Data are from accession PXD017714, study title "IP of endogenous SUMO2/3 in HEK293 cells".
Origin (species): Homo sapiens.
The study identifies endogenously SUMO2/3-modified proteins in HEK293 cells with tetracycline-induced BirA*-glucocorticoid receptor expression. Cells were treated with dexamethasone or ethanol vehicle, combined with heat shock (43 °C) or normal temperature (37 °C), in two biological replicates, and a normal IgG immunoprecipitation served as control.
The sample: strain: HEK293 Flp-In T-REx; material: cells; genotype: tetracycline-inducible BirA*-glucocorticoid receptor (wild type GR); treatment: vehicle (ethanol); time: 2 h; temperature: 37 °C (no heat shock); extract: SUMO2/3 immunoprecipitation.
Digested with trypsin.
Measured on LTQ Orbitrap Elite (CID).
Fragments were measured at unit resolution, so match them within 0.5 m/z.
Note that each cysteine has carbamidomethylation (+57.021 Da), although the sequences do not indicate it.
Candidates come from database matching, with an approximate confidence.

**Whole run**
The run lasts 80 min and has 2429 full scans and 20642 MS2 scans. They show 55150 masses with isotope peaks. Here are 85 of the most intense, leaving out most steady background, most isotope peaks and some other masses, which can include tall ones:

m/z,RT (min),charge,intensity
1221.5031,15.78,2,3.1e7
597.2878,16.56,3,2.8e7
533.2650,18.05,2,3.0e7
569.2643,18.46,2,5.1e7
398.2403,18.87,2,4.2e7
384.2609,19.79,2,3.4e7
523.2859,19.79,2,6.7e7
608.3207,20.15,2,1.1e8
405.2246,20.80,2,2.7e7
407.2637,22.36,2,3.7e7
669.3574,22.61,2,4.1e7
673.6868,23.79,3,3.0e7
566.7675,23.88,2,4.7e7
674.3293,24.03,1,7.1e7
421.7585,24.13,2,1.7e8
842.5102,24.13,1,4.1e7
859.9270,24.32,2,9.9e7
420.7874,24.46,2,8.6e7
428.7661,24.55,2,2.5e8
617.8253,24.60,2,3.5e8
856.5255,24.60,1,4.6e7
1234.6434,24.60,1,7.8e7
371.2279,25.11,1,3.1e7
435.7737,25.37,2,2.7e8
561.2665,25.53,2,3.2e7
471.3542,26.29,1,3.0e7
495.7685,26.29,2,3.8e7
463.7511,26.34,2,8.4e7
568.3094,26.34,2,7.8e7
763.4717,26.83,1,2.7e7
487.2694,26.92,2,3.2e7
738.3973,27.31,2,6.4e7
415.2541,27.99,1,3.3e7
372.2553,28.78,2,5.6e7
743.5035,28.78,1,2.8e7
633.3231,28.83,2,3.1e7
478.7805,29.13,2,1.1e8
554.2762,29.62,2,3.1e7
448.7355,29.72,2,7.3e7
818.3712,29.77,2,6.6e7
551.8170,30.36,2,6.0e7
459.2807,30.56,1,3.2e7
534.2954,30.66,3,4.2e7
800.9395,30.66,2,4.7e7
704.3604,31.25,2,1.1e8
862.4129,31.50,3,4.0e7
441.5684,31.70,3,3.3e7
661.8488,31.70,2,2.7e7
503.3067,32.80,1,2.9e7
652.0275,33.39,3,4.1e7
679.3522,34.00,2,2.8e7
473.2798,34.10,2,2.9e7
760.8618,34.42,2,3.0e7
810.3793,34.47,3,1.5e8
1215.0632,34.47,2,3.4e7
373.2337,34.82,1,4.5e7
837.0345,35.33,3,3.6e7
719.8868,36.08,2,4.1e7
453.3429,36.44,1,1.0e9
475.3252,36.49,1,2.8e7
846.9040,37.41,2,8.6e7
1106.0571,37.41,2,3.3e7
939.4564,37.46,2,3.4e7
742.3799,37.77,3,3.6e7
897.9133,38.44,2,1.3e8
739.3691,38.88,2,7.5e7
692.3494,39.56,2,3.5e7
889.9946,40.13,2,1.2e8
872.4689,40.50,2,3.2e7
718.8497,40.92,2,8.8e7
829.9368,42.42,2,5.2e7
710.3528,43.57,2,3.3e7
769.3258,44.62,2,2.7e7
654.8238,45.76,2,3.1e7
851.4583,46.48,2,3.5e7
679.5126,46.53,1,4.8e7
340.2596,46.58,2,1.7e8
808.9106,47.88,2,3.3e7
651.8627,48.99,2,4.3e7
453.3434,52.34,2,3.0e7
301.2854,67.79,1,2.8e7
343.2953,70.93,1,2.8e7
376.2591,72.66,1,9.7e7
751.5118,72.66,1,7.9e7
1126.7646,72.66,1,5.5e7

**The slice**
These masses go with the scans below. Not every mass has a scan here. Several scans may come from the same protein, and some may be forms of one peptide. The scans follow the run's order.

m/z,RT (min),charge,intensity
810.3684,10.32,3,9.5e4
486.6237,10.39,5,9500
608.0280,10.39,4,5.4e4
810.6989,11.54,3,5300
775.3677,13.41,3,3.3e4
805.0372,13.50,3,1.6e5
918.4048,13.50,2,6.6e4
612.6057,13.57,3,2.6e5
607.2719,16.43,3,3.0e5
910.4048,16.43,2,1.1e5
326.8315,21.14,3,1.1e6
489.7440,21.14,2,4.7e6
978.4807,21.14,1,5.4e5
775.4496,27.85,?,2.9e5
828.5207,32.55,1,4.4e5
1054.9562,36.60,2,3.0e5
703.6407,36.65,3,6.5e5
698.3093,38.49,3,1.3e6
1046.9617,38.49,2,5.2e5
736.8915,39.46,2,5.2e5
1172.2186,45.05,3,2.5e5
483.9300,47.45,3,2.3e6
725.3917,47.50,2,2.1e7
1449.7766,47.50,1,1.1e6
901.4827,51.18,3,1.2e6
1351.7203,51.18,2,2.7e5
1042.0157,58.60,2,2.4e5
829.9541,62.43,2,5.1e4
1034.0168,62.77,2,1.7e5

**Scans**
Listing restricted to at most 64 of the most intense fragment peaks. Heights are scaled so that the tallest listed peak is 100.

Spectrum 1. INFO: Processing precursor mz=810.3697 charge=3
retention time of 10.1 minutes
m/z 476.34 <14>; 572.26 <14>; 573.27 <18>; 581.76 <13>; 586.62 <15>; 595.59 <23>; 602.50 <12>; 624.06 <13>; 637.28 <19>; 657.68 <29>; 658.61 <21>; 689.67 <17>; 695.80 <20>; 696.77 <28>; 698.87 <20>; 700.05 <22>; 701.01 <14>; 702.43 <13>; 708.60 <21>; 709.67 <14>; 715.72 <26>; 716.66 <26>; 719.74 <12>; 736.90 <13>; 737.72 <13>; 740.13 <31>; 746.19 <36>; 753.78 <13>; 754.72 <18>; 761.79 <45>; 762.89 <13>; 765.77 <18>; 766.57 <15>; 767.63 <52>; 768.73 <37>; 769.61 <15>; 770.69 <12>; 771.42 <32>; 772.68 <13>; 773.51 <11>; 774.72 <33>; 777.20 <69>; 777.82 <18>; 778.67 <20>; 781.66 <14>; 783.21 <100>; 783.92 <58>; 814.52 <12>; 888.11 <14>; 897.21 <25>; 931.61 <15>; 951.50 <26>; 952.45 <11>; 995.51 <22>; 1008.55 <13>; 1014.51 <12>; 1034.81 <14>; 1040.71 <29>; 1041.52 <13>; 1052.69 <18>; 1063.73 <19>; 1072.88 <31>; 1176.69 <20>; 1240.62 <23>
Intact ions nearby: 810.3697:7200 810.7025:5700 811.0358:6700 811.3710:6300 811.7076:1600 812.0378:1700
Labelled peaks: {"637.28": "y6", "995.51": "y10", "1240.62": "y13", "689.67": "y14^2", "740.13": "y15^2", "1072.88": "y22^2", "767.63": "y23^3", "814.52": "b8", "951.50": "b9", "476.34": "b9^2", "1052.69": "b10", "595.59": "b11^2", "624.06": "b12^2", "746.19": "b15^2", "897.21": "b18^2", "952.45": "b9+i"}
First choice: ERPSGSSLHTHGSTGTAEGGNM(ox)SR
Confidence in the match: fairly confident
Alternatives: none close

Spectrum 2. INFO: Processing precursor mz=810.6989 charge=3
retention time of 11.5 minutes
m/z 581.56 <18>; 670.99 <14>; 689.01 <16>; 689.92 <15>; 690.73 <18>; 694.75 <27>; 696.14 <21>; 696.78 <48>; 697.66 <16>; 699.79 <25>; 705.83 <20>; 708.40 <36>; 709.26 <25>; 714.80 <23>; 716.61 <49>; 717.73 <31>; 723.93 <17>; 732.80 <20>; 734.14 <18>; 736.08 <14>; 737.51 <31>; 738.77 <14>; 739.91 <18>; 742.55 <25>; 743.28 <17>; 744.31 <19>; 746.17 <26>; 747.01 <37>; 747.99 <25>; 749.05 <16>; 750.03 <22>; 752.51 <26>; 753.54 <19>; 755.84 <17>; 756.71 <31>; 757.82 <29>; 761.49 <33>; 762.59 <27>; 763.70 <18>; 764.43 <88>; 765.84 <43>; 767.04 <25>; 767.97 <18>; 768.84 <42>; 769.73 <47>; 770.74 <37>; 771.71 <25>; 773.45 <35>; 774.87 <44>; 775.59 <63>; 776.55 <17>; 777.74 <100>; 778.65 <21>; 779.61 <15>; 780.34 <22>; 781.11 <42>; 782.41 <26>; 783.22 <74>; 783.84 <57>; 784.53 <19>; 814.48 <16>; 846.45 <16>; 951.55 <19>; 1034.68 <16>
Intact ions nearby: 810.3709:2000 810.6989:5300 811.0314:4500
Labelled peaks: no assignments
First choice: no peptide assigned

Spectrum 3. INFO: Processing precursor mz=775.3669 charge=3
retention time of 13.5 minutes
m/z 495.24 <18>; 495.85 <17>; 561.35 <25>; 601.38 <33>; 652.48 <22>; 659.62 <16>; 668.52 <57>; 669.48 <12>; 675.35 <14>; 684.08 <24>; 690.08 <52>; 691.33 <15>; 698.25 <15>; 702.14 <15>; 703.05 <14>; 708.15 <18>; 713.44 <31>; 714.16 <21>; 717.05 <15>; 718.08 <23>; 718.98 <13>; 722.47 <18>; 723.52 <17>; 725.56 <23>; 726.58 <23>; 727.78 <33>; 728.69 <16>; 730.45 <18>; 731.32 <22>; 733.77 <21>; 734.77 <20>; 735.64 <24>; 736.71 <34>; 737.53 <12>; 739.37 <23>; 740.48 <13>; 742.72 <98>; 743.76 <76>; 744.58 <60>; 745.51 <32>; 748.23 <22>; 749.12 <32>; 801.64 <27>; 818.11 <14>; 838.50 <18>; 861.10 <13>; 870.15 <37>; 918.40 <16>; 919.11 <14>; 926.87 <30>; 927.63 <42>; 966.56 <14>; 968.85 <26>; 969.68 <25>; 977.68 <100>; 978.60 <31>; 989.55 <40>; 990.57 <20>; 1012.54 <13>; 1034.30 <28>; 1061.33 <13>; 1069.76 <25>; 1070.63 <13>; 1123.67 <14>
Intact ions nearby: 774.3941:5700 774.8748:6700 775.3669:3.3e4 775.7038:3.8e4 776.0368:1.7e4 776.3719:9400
Labelled peaks: {"561.35": "y4", "989.55": "y8", "601.38": "y10^2", "801.64": "y13^2", "870.15": "y14^2", "977.68": "y16^2", "1034.30": "y17^2", "1069.76": "y18^2", "713.44": "y18^3", "742.72": "y19^3", "838.50": "b8", "1123.67": "b10", "668.52": "b12^2", "725.56": "b13^2", "818.11": "b15^2", "690.08": "y17^3 or y5", "990.57": "y8+i"}
First choice: VSALTNHDREPDNGKEEQER
Confidence in the match: confident
Alternatives: none close

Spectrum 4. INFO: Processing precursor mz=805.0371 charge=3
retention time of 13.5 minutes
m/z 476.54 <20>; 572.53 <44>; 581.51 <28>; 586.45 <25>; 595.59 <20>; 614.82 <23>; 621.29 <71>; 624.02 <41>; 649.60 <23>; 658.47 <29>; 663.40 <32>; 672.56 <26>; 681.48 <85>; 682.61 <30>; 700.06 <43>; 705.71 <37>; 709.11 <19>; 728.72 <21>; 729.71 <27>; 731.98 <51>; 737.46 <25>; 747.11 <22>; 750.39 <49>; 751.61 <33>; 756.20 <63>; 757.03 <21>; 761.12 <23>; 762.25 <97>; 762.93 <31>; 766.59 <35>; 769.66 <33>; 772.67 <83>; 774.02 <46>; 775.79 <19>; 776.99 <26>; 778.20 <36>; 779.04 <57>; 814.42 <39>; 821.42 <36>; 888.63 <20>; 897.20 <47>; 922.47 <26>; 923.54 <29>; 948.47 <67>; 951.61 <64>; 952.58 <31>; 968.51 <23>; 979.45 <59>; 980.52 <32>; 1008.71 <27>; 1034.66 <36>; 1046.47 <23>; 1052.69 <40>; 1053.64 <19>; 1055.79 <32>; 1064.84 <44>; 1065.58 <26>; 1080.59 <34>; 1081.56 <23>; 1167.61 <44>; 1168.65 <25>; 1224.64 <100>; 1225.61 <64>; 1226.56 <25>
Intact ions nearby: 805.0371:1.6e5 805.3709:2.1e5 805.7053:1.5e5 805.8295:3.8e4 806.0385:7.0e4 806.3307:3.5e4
Against scan 1, the neutral mass is about 16.00 Da lighter. Recurring here: that scan's b8, b9, b9^2, b11^2, b12^2 and b18^2. Shifted by that mass, divided by the ion's charge: scan 1's y6 to 621.29, y10 to 979.45, y13 to 1224.64, y14^2 to 681.48, y15^2 to 731.98.
Labelled peaks: {"621.29": "y6", "750.39": "y7", "821.42": "y8", "922.47": "y9", "979.45": "y10", "1080.59": "y11", "1167.61": "y12", "1224.64": "y13", "681.48": "y14^2", "731.98": "y15^2", "1064.84": "y22^2", "814.42": "b8", "951.61": "b9", "476.54": "b9^2", "595.59": "b11^2", "624.02": "b12^2", "897.20": "b18^2", "614.82": "b12-H2O^2", "658.47": "b13-H2O^2", "709.11": "b14-H2O^2", "737.46": "b15-H2O^2", "923.54": "a9", "952.58": "b9+i", "980.52": "y10+i", "1081.56": "y11+i", "1168.65": "y12+i", "1225.61": "y13+i"}
First choice: ERPSGSSLHTHGSTGTAEGGNMSR
Confidence in the match: confident
Alternatives: none close

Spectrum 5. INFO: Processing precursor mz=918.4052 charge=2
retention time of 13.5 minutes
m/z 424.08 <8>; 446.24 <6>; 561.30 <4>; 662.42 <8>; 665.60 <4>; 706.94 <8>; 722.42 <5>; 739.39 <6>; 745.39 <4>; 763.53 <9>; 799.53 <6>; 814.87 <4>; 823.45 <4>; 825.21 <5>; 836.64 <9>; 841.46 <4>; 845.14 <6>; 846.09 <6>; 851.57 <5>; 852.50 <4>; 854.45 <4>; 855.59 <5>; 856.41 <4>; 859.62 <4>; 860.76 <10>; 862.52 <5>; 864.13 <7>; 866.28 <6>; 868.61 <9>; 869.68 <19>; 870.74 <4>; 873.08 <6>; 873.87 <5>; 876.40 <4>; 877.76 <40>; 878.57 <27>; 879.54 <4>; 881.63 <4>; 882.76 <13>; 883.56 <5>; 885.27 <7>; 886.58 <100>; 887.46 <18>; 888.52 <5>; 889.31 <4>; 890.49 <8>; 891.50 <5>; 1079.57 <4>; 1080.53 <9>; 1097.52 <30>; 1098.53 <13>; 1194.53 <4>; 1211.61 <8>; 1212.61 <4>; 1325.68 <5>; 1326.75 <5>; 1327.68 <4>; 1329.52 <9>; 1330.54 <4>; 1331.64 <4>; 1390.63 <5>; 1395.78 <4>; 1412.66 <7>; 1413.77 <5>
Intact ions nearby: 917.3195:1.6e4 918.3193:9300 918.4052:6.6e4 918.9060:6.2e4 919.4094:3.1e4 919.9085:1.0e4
Labelled peaks: {"446.24": "y4", "561.30": "y5", "662.42": "y6", "799.53": "y7", "886.58": "y8", "1097.52": "y10", "1211.61": "y11", "1325.68": "y12", "1412.66": "y13", "706.94": "y13^2", "763.53": "y14^2", "739.39": "b6", "1390.63": "b12", "1079.57": "y10-H2O", "1080.53": "y10-NH3", "1194.53": "y11-NH3", "722.42": "b6-NH3", "887.46": "y8+i", "1098.53": "y10+i", "1212.61": "y11+i", "1326.75": "y12+i", "1413.77": "y13+i"}
First choice: M(ox)YLSNNPNSHTDNNAK
Confidence in the match: confident
Alternatives: none close

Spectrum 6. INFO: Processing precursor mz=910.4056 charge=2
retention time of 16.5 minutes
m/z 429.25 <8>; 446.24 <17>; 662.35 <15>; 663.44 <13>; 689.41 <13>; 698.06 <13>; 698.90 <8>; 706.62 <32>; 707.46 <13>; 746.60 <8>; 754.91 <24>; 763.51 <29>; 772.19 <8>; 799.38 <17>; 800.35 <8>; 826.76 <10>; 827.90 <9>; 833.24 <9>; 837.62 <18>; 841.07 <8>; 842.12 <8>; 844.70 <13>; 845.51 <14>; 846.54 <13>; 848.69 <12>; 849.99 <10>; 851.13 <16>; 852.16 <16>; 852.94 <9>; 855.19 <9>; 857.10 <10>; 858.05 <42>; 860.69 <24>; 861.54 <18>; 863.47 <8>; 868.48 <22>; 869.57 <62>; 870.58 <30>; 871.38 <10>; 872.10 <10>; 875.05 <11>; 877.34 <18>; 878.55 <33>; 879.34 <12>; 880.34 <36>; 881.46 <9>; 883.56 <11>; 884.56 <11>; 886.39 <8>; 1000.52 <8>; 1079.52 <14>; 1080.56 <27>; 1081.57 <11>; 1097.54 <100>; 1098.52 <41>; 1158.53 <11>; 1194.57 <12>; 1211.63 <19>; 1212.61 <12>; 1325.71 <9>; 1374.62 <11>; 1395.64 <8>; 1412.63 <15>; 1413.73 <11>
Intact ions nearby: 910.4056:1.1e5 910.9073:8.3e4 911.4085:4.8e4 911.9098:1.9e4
Relative to scan 5, this peptide measures about 16.00 Da lighter. Shared peaks include scan 5's y7, y8, y10, y11, y12, y13, y13^2 and y14^2. Moved by the same mass: that scan's b12 to 1374.62.
Labelled peaks: {"446.24": "y4", "662.35": "y6", "799.38": "y7", "886.39": "y8", "1000.52": "y9", "1097.54": "y10", "1211.63": "y11", "1325.71": "y12", "1412.63": "y13", "706.62": "y13^2", "763.51": "y14^2", "1158.53": "b10", "1374.62": "b12", "429.25": "y4-NH3", "1079.52": "y10-H2O", "1194.57": "y11-NH3", "1395.64": "y13-NH3", "800.35": "y7+i", "1098.52": "y10+i", "1212.61": "y11+i", "1413.73": "y13+i"}
First choice: MYLSNNPNSHTDNNAK
Confidence in the match: confident
Alternatives: none close

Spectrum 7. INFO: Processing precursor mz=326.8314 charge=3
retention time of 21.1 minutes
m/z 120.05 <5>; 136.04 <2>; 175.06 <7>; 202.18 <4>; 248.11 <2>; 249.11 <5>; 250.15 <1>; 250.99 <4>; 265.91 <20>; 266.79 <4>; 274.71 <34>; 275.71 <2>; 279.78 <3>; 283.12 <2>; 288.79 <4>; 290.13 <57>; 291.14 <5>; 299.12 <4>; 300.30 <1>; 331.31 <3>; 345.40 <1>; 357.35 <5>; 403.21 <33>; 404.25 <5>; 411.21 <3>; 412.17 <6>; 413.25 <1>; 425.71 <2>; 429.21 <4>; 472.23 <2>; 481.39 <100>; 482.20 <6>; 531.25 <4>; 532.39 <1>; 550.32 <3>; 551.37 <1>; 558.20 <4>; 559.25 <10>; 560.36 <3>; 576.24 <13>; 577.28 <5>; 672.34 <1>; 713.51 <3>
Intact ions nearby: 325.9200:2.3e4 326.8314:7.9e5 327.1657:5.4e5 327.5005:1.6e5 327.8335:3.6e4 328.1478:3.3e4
Labelled peaks: {"175.06": "y1", "290.13": "y2", "403.21": "y3", "202.18": "y3^2", "550.32": "y4", "357.35": "y5^2", "425.71": "y6^2", "429.21": "b3", "576.24": "b4", "288.79": "b4^2", "249.11": "b2-NH3", "411.21": "b3-H2O", "412.17": "b3-NH3", "558.20": "b4-H2O", "559.25": "b4-NH3", "120.05": "immonium F", "136.04": "immonium Y", "404.25": "y3+i", "413.25": "b3-NH3+i", "551.37": "y4+i", "560.36": "b4-NH3+i", "577.28": "b4+i"}
First choice: QHYFIDR
Confidence in the match: confident
Alternatives: none close

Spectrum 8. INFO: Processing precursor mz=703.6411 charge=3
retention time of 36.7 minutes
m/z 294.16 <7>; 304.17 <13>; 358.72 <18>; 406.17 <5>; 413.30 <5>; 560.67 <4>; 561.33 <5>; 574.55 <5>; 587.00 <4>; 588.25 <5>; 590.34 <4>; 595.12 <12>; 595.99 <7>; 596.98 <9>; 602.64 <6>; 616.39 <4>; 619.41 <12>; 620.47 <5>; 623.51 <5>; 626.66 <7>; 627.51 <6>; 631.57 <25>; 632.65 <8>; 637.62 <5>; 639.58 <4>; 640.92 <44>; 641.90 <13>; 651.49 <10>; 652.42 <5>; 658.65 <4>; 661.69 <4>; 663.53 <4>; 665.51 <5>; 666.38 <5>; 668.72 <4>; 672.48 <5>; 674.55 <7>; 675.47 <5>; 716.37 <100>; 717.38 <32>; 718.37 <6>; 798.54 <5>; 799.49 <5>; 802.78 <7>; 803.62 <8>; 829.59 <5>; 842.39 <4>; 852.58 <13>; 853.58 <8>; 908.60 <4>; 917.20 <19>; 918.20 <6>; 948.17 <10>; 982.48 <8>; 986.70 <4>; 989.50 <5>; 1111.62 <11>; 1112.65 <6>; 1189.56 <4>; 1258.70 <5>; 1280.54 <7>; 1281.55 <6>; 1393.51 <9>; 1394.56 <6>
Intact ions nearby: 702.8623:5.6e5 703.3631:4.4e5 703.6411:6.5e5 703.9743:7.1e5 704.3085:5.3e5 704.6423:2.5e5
Labelled peaks: {"304.17": "y2", "619.41": "y5", "716.37": "y6", "358.72": "y6^2", "829.59": "y7", "989.50": "y8", "802.78": "y12^2", "852.58": "y13^2", "917.20": "y14^2", "406.17": "b3", "560.67": "b8^2", "1280.54": "b9", "640.92": "b9^2", "1393.51": "b10", "620.47": "y5+i", "717.38": "y6+i", "1394.56": "b10+i"}
First choice: M(ox)EEVWHYECIPSIDER
Confidence in the match: confident
Alternatives: none close

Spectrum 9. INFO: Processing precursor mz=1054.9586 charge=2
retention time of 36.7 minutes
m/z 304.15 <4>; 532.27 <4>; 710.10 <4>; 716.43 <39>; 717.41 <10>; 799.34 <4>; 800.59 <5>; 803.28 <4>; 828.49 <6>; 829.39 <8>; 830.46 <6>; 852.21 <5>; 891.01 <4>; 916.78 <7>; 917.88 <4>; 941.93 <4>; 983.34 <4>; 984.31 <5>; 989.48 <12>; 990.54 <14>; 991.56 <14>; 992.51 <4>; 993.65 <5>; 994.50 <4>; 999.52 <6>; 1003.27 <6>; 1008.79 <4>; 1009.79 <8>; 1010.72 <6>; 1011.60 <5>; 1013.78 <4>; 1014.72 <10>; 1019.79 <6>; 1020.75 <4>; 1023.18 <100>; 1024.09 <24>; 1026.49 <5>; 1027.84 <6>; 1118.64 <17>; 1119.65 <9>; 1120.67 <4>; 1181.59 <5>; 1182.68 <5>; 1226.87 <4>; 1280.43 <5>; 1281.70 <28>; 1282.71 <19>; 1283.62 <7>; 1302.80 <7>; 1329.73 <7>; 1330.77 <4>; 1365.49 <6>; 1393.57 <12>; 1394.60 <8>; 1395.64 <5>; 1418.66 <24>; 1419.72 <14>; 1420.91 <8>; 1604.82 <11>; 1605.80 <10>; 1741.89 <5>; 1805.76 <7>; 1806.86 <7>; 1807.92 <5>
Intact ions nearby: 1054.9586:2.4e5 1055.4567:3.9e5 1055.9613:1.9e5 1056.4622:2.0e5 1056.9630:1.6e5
The same neutral mass as scan 8, in a different charge state and at about the same time. Recurring here: scan 8's b9, b10, y2, y6, y7 and y8.
Labelled peaks: {"304.15": "y2", "532.27": "y4", "716.43": "y6", "829.39": "y7", "989.48": "y8", "1118.64": "y9", "1281.70": "y10", "1418.66": "y11", "710.10": "y11^2", "1604.82": "y12", "828.49": "b6", "991.56": "b7", "1280.43": "b9", "1393.57": "b10", "1805.76": "b14", "800.59": "a6", "717.41": "y6+i", "992.51": "b7+i", "1119.65": "y9+i", "1282.71": "y10+i", "1394.60": "b10+i", "1419.72": "y11+i", "1605.80": "y12+i", "1806.86": "b14+i"}
First choice: M(ox)EEVWHYECIPSIDER
Confidence in the match: confident
Alternatives: none close

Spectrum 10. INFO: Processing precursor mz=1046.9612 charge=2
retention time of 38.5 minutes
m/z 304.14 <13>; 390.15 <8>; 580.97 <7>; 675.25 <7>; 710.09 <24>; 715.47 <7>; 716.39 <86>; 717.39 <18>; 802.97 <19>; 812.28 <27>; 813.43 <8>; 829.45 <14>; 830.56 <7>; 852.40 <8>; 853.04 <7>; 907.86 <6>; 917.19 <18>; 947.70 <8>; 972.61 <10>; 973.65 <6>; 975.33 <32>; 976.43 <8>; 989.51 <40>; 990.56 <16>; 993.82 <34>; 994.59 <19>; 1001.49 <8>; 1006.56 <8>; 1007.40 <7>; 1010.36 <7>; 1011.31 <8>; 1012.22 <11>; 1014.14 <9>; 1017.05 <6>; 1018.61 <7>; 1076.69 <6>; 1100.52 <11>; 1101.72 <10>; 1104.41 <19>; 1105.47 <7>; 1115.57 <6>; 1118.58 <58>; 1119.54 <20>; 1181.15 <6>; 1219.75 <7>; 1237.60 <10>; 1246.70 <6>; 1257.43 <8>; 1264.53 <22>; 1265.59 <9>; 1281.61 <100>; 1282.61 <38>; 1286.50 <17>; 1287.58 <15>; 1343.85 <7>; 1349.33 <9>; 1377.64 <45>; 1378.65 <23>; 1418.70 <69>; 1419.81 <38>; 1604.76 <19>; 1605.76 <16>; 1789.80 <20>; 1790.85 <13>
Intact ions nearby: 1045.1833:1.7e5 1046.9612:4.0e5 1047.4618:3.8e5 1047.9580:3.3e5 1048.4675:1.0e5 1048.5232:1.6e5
Compared with scan 8, this peptide measures about 15.99 Da lighter. Shared peaks include that scan's y2, y6, y7, y8, y12^2, y13^2 and y14^2. Shifted by that mass: that scan's b3 to 390.15, b9 to 1264.53, b10 to 1377.64.
Labelled peaks: {"304.14": "y2", "716.39": "y6", "829.45": "y7", "989.51": "y8", "1118.58": "y9", "1281.61": "y10", "1418.70": "y11", "710.09": "y11^2", "1604.76": "y12", "802.97": "y12^2", "852.40": "y13^2", "917.19": "y14^2", "390.15": "b3", "675.25": "b5", "812.28": "b6", "975.33": "b7", "1104.41": "b8", "1264.53": "b9", "1377.64": "b10", "1789.80": "b14", "1100.52": "y9-H2O", "907.86": "y14-H2O^2", "972.61": "y15-H2O^2 or y8-NH3", "717.39": "y6+i", "813.43": "b6+i", "830.56": "y7+i", "976.43": "b7+i", "990.56": "y8+i", "1105.47": "b8+i", "1119.54": "y9+i", "1265.59": "b9+i", "1282.61": "y10+i", "1378.65": "b10+i", "1419.81": "y11+i", "1605.76": "y12+i", "1790.85": "b14+i"}
First choice: MEEVWHYECIPSIDER
Confidence in the match: confident
Alternatives: none close

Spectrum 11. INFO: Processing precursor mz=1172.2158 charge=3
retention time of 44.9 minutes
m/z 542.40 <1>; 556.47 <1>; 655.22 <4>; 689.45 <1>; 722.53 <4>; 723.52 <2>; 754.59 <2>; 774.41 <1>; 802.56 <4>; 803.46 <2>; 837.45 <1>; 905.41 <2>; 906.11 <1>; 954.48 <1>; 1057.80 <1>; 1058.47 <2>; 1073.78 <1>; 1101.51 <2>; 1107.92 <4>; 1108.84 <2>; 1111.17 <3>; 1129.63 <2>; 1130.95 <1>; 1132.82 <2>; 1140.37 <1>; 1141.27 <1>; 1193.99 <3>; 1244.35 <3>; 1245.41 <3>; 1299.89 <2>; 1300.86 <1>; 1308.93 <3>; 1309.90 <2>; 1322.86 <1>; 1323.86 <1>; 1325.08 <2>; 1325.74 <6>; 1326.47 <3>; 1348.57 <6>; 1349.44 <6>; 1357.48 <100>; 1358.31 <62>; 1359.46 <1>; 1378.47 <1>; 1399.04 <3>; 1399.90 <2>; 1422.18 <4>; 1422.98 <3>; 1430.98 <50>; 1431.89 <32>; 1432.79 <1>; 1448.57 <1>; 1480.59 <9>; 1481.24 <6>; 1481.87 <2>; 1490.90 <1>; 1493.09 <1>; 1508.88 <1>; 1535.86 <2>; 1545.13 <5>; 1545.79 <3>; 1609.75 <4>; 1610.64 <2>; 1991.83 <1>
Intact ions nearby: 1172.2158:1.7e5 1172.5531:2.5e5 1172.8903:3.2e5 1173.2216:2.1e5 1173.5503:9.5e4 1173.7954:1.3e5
Labelled peaks: {"722.53": "y6", "1107.92": "y19^2", "1193.99": "y21^2", "1244.35": "y22^2", "1308.93": "y23^2", "1357.48": "y24^2", "905.41": "y24^3", "1430.98": "y25^2", "1480.59": "y26^2", "1545.13": "y27^2", "1111.17": "y29^3", "655.22": "b6", "802.56": "b7", "723.52": "y6+i", "803.46": "b7+i"}
First choice: ALIEEVFPETGDVM(ox)CNSVNAGWNQDPTHVIR
Confidence in the match: fairly confident
Alternatives: none close

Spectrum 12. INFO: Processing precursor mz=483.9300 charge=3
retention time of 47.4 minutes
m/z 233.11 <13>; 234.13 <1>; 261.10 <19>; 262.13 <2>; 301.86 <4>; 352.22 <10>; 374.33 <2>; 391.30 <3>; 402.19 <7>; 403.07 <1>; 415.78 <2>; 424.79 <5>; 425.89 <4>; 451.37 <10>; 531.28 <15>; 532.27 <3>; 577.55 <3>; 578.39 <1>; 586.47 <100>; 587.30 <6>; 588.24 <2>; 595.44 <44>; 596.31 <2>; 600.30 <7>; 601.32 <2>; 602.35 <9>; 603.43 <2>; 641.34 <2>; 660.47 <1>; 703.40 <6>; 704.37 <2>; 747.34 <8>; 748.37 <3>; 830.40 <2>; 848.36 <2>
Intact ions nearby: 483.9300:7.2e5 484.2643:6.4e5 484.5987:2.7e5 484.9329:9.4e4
Labelled peaks: {"402.19": "y3", "531.28": "y4", "602.35": "y5", "301.86": "y5^2", "703.40": "y6", "352.22": "y6^2", "595.44": "y10^2", "261.10": "b2", "600.30": "b5", "747.34": "b6", "848.36": "b7", "424.79": "b7^2", "586.47": "y10-H2O^2", "415.78": "b7-H2O^2", "451.37": "b8-H2O^2", "233.11": "a2", "403.07": "y3+i", "532.27": "y4+i", "601.32": "b5+i", "603.43": "y5+i", "704.37": "y6+i", "748.37": "b6+i"}
First choice: LFPELFTAENLR
Confidence in the match: confident
Alternatives: none close

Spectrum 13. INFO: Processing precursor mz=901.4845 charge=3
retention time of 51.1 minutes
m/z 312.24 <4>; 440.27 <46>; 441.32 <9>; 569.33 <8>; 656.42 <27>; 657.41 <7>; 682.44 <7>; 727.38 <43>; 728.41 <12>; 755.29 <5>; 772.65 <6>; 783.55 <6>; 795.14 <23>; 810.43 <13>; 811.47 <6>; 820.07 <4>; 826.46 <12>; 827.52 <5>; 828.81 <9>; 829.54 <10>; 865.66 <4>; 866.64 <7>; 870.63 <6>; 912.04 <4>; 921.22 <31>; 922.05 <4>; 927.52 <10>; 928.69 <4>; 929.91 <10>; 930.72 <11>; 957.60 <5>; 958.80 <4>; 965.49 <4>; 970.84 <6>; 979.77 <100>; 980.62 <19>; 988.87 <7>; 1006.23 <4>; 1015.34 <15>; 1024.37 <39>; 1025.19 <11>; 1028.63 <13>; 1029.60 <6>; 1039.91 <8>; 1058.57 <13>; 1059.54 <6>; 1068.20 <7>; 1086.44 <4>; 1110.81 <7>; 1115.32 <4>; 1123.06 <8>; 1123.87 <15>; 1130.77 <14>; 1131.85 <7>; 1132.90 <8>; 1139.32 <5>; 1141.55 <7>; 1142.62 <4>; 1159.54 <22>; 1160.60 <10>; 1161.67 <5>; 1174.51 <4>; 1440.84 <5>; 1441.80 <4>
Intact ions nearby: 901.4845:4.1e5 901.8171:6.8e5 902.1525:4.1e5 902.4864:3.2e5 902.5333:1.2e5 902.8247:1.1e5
Labelled peaks: {"440.27": "y4", "569.33": "y5", "656.42": "y6", "727.38": "y7", "826.46": "y8", "927.52": "y9", "1028.63": "y10", "772.65": "y15^2", "682.44": "b7", "810.43": "b8", "957.60": "b9", "1058.57": "b10", "1159.54": "b11", "1440.84": "b14", "1024.37": "b20^2", "1141.55": "b11-H2O", "929.91": "b18-H2O^2", "979.77": "b19-H2O^2", "1123.06": "b22-H2O^2", "441.32": "y4+i", "657.41": "y6+i", "728.41": "y7+i", "811.47": "b8+i", "827.52": "y8+i", "928.69": "y9+i", "958.80": "b9+i", "1029.60": "y10+i", "1059.54": "b10+i", "1160.60": "b11+i", "1441.80": "b14+i"}
First choice: LLEAGPTQFTTPLASFTTVASEPPVK
Confidence in the match: confident
Alternatives: none close

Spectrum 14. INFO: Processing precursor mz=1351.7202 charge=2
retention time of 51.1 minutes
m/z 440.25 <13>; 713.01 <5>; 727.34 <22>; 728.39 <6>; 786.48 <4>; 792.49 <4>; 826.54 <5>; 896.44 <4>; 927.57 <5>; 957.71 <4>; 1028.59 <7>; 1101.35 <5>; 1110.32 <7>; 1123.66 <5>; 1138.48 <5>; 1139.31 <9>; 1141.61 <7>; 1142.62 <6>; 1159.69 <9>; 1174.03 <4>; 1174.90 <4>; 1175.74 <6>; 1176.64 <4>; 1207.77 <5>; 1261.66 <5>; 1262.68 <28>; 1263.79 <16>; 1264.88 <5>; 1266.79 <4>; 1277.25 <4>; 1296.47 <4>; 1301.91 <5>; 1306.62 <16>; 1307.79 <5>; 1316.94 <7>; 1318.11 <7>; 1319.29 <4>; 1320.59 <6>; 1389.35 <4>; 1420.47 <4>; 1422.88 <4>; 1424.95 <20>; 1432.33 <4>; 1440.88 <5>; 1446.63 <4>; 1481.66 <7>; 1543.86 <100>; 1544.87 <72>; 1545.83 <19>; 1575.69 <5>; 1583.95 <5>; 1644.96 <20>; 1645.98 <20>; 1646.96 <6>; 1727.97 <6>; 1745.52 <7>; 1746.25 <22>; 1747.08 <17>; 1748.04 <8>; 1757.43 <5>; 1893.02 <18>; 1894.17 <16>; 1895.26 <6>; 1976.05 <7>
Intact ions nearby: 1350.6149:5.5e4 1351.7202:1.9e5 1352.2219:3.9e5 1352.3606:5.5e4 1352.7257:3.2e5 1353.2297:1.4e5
The same neutral mass as scan 13, in a different charge state and at about the same time. The peaks in common include scan 13's b9, b11, b14, y4, y7, y8, y9 and y10.
Labelled peaks: {"440.25": "y4", "727.34": "y7", "826.54": "y8", "927.57": "y9", "1028.59": "y10", "1175.74": "y11", "1262.68": "y12", "1543.86": "y15", "1644.96": "y16", "1746.25": "y17", "1893.02": "y18", "1110.32": "y21^2", "957.71": "b9", "1159.69": "b11", "1440.88": "b14", "1976.05": "b19", "1727.97": "y17-H2O", "792.49": "b8-H2O", "1141.61": "b11-H2O", "1422.88": "b14-H2O", "728.39": "y7+i", "1176.64": "y11+i", "1263.79": "y12+i", "1544.87": "y15+i", "1645.98": "y16+i", "1747.08": "y17+i", "1894.17": "y18+i"}
First choice: LLEAGPTQFTTPLASFTTVASEPPVK
Confidence in the match: confident
Alternatives: none close

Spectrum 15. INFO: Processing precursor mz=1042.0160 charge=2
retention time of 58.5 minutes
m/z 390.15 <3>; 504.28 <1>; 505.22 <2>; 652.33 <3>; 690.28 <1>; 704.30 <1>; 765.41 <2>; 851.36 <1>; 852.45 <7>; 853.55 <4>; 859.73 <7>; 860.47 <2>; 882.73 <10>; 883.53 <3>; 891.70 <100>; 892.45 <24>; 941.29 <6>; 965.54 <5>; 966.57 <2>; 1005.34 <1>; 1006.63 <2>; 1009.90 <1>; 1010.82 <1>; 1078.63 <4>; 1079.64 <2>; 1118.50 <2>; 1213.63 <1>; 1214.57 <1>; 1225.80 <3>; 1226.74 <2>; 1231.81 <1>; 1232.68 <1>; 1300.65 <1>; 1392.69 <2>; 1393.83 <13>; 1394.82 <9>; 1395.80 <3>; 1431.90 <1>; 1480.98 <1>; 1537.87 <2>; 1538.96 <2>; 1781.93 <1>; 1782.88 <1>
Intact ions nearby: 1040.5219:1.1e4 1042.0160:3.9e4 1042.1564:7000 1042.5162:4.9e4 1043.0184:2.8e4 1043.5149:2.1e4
Labelled peaks: {"390.15": "y4", "505.22": "y5", "652.33": "y6", "765.41": "y7", "852.45": "y8", "965.54": "y9", "1078.63": "y10", "1225.80": "y11", "1393.83": "y13", "891.70": "y17^2", "941.29": "y18^2", "690.28": "b7", "1118.50": "b11", "882.73": "y17-H2O^2", "1213.63": "b12-H2O", "1300.65": "b13-H2O", "853.55": "y8+i", "966.57": "y9+i", "1079.64": "y10+i", "1214.57": "b12-H2O+i", "1226.74": "y11+i", "1394.82": "y13+i"}
First choice: DSVPM(ox)GSPAFLLSLFDGGTR
Confidence in the match: confident
Alternatives: none close

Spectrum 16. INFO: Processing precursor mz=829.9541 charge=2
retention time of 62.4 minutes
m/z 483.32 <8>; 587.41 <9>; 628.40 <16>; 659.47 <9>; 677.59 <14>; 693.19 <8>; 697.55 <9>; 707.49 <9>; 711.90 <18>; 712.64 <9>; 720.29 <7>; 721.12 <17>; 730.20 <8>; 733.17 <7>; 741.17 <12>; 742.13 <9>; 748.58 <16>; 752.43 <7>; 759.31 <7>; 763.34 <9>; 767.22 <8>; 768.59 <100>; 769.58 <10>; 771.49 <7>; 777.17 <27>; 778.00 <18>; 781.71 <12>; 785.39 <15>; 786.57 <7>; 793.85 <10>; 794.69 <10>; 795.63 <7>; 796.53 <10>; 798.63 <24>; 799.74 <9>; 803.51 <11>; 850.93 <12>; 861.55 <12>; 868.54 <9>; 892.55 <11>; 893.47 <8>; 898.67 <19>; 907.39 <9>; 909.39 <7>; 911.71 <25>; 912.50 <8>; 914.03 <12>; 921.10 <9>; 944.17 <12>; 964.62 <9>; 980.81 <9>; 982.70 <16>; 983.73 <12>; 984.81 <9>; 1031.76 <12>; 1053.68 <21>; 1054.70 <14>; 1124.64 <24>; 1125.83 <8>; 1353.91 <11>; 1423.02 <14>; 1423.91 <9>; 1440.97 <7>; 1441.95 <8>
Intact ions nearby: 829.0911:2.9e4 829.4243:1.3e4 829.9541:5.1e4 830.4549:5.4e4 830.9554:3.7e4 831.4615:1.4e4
Labelled peaks: {"677.59": "y7", "748.58": "y8", "861.55": "y9", "1031.76": "y11", "628.40": "b7", "798.63": "b9", "911.71": "b10", "982.70": "b11", "1053.68": "b12", "1124.64": "b13", "1353.91": "b15", "1440.97": "b16", "659.47": "y7-H2O", "964.62": "b11-H2O", "1423.02": "b16-H2O", "799.74": "b9+i", "983.73": "b11+i", "1054.70": "b12+i", "1125.83": "b13+i"}
First choice: DLSAAGIGLLAAATQSLS
Confidence in the match: fairly confident
Alternatives: none close

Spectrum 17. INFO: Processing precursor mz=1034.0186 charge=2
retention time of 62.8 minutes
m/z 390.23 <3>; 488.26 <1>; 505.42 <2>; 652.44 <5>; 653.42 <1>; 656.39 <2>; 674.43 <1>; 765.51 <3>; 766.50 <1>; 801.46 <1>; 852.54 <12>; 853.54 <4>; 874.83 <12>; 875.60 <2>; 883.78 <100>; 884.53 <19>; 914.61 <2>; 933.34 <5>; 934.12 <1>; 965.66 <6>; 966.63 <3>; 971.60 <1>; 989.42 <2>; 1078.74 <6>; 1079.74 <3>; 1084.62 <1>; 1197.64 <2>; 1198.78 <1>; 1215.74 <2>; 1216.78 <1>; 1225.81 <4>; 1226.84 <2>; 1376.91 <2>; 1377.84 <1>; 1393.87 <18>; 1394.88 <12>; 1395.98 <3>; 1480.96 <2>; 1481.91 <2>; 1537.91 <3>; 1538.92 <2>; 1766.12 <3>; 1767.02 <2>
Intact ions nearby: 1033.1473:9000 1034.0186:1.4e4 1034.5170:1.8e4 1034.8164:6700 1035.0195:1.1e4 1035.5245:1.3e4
Relative to scan 15, the neutral mass is about 15.99 Da lighter. Recurring here: that scan's y5, y6, y7, y8, y9, y10, y11 and y13. Shifted by that mass, divided by the ion's charge: scan 15's b7 to 674.43, y17^2 to 883.78, y18^2 to 933.34.
Labelled peaks: {"390.23": "y4", "505.42": "y5", "652.44": "y6", "765.51": "y7", "852.54": "y8", "965.66": "y9", "1078.74": "y10", "1225.81": "y11", "1393.87": "y13", "1537.91": "y15", "1766.12": "y17", "883.78": "y17^2", "933.34": "y18^2", "674.43": "b7", "989.42": "b10", "1215.74": "b12", "874.83": "y17-H2O^2", "656.39": "b7-H2O", "971.60": "b10-H2O", "1084.62": "b11-H2O", "653.42": "y6+i", "766.50": "y7+i", "853.54": "y8+i", "966.63": "y9+i", "1079.74": "y10+i", "1216.78": "b12+i", "1226.84": "y11+i", "1394.88": "y13+i", "1538.92": "y15+i", "1767.02": "y17+i"}
First choice: DSVPMGSPAFLLSLFDGGTR
Confidence in the match: confident
Alternatives: none close

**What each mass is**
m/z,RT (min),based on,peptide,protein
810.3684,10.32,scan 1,ERPSGSSLHTHGSTGTAEGGNM(ox)SR,KCTD15
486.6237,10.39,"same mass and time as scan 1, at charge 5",ERPSGSSLHTHGSTGTAEGGNM(ox)SR,KCTD15
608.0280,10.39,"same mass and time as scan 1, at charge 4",ERPSGSSLHTHGSTGTAEGGNM(ox)SR,KCTD15
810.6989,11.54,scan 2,not assigned,-
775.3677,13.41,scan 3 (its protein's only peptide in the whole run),VSALTNHDREPDNGKEEQER,FBRSL1 (rests on one peptide)
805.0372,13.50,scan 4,ERPSGSSLHTHGSTGTAEGGNMSR,KCTD15
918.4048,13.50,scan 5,M(ox)YLSNNPNSHTDNNAK,TFAP2A
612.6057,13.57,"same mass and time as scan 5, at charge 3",M(ox)YLSNNPNSHTDNNAK,TFAP2A
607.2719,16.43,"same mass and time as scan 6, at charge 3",MYLSNNPNSHTDNNAK,TFAP2A
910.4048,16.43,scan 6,MYLSNNPNSHTDNNAK,TFAP2A
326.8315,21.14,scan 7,QHYFIDR,KCTD15 (or a close relative)
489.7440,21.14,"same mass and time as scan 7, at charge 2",QHYFIDR,KCTD15 (or a close relative)
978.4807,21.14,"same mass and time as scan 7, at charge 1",QHYFIDR,KCTD15 (or a close relative)
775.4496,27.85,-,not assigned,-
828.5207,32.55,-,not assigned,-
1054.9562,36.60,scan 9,M(ox)EEVWHYECIPSIDER,BEND3
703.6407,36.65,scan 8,M(ox)EEVWHYECIPSIDER,BEND3
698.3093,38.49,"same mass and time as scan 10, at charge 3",MEEVWHYECIPSIDER,BEND3
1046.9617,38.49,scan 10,MEEVWHYECIPSIDER,BEND3
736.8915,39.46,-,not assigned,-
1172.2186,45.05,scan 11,ALIEEVFPETGDVM(ox)CNSVNAGWNQDPTHVIR,KCTD15
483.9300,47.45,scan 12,LFPELFTAENLR,BEND3
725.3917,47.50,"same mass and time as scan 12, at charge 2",LFPELFTAENLR,BEND3
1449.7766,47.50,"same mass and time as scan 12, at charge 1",LFPELFTAENLR,BEND3
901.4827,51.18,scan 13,LLEAGPTQFTTPLASFTTVASEPPVK,BRD8
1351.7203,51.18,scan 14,LLEAGPTQFTTPLASFTTVASEPPVK,BRD8
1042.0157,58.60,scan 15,DSVPM(ox)GSPAFLLSLFDGGTR,a variant or close relative of BRD8
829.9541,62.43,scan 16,DLSAAGIGLLAAATQSLS,MATR3
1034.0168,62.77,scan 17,DSVPMGSPAFLLSLFDGGTR,a variant or close relative of BRD8

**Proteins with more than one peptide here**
- Scans 1, 4, 7 and 11: 3 peptides of BTB/POZ domain-containing protein KCTD15 (KCTD15, Q96SI1). These scans cover residues 6-29, 99-105 and 188-218 of its 283 residues. 1 of the peptides could also come from a close relative.
- Scans 8, 9, 10 and 12: 2 peptides of BEN domain-containing protein 3 (BEND3, Q5T5X7). These scans cover residues 747-758 and 793-808 of its 828 residues.
- Scans 13, 14, 15 and 17: 2 peptides of Bromodomain-containing protein 8 (BRD8, Q9H0E9) or of its close relatives.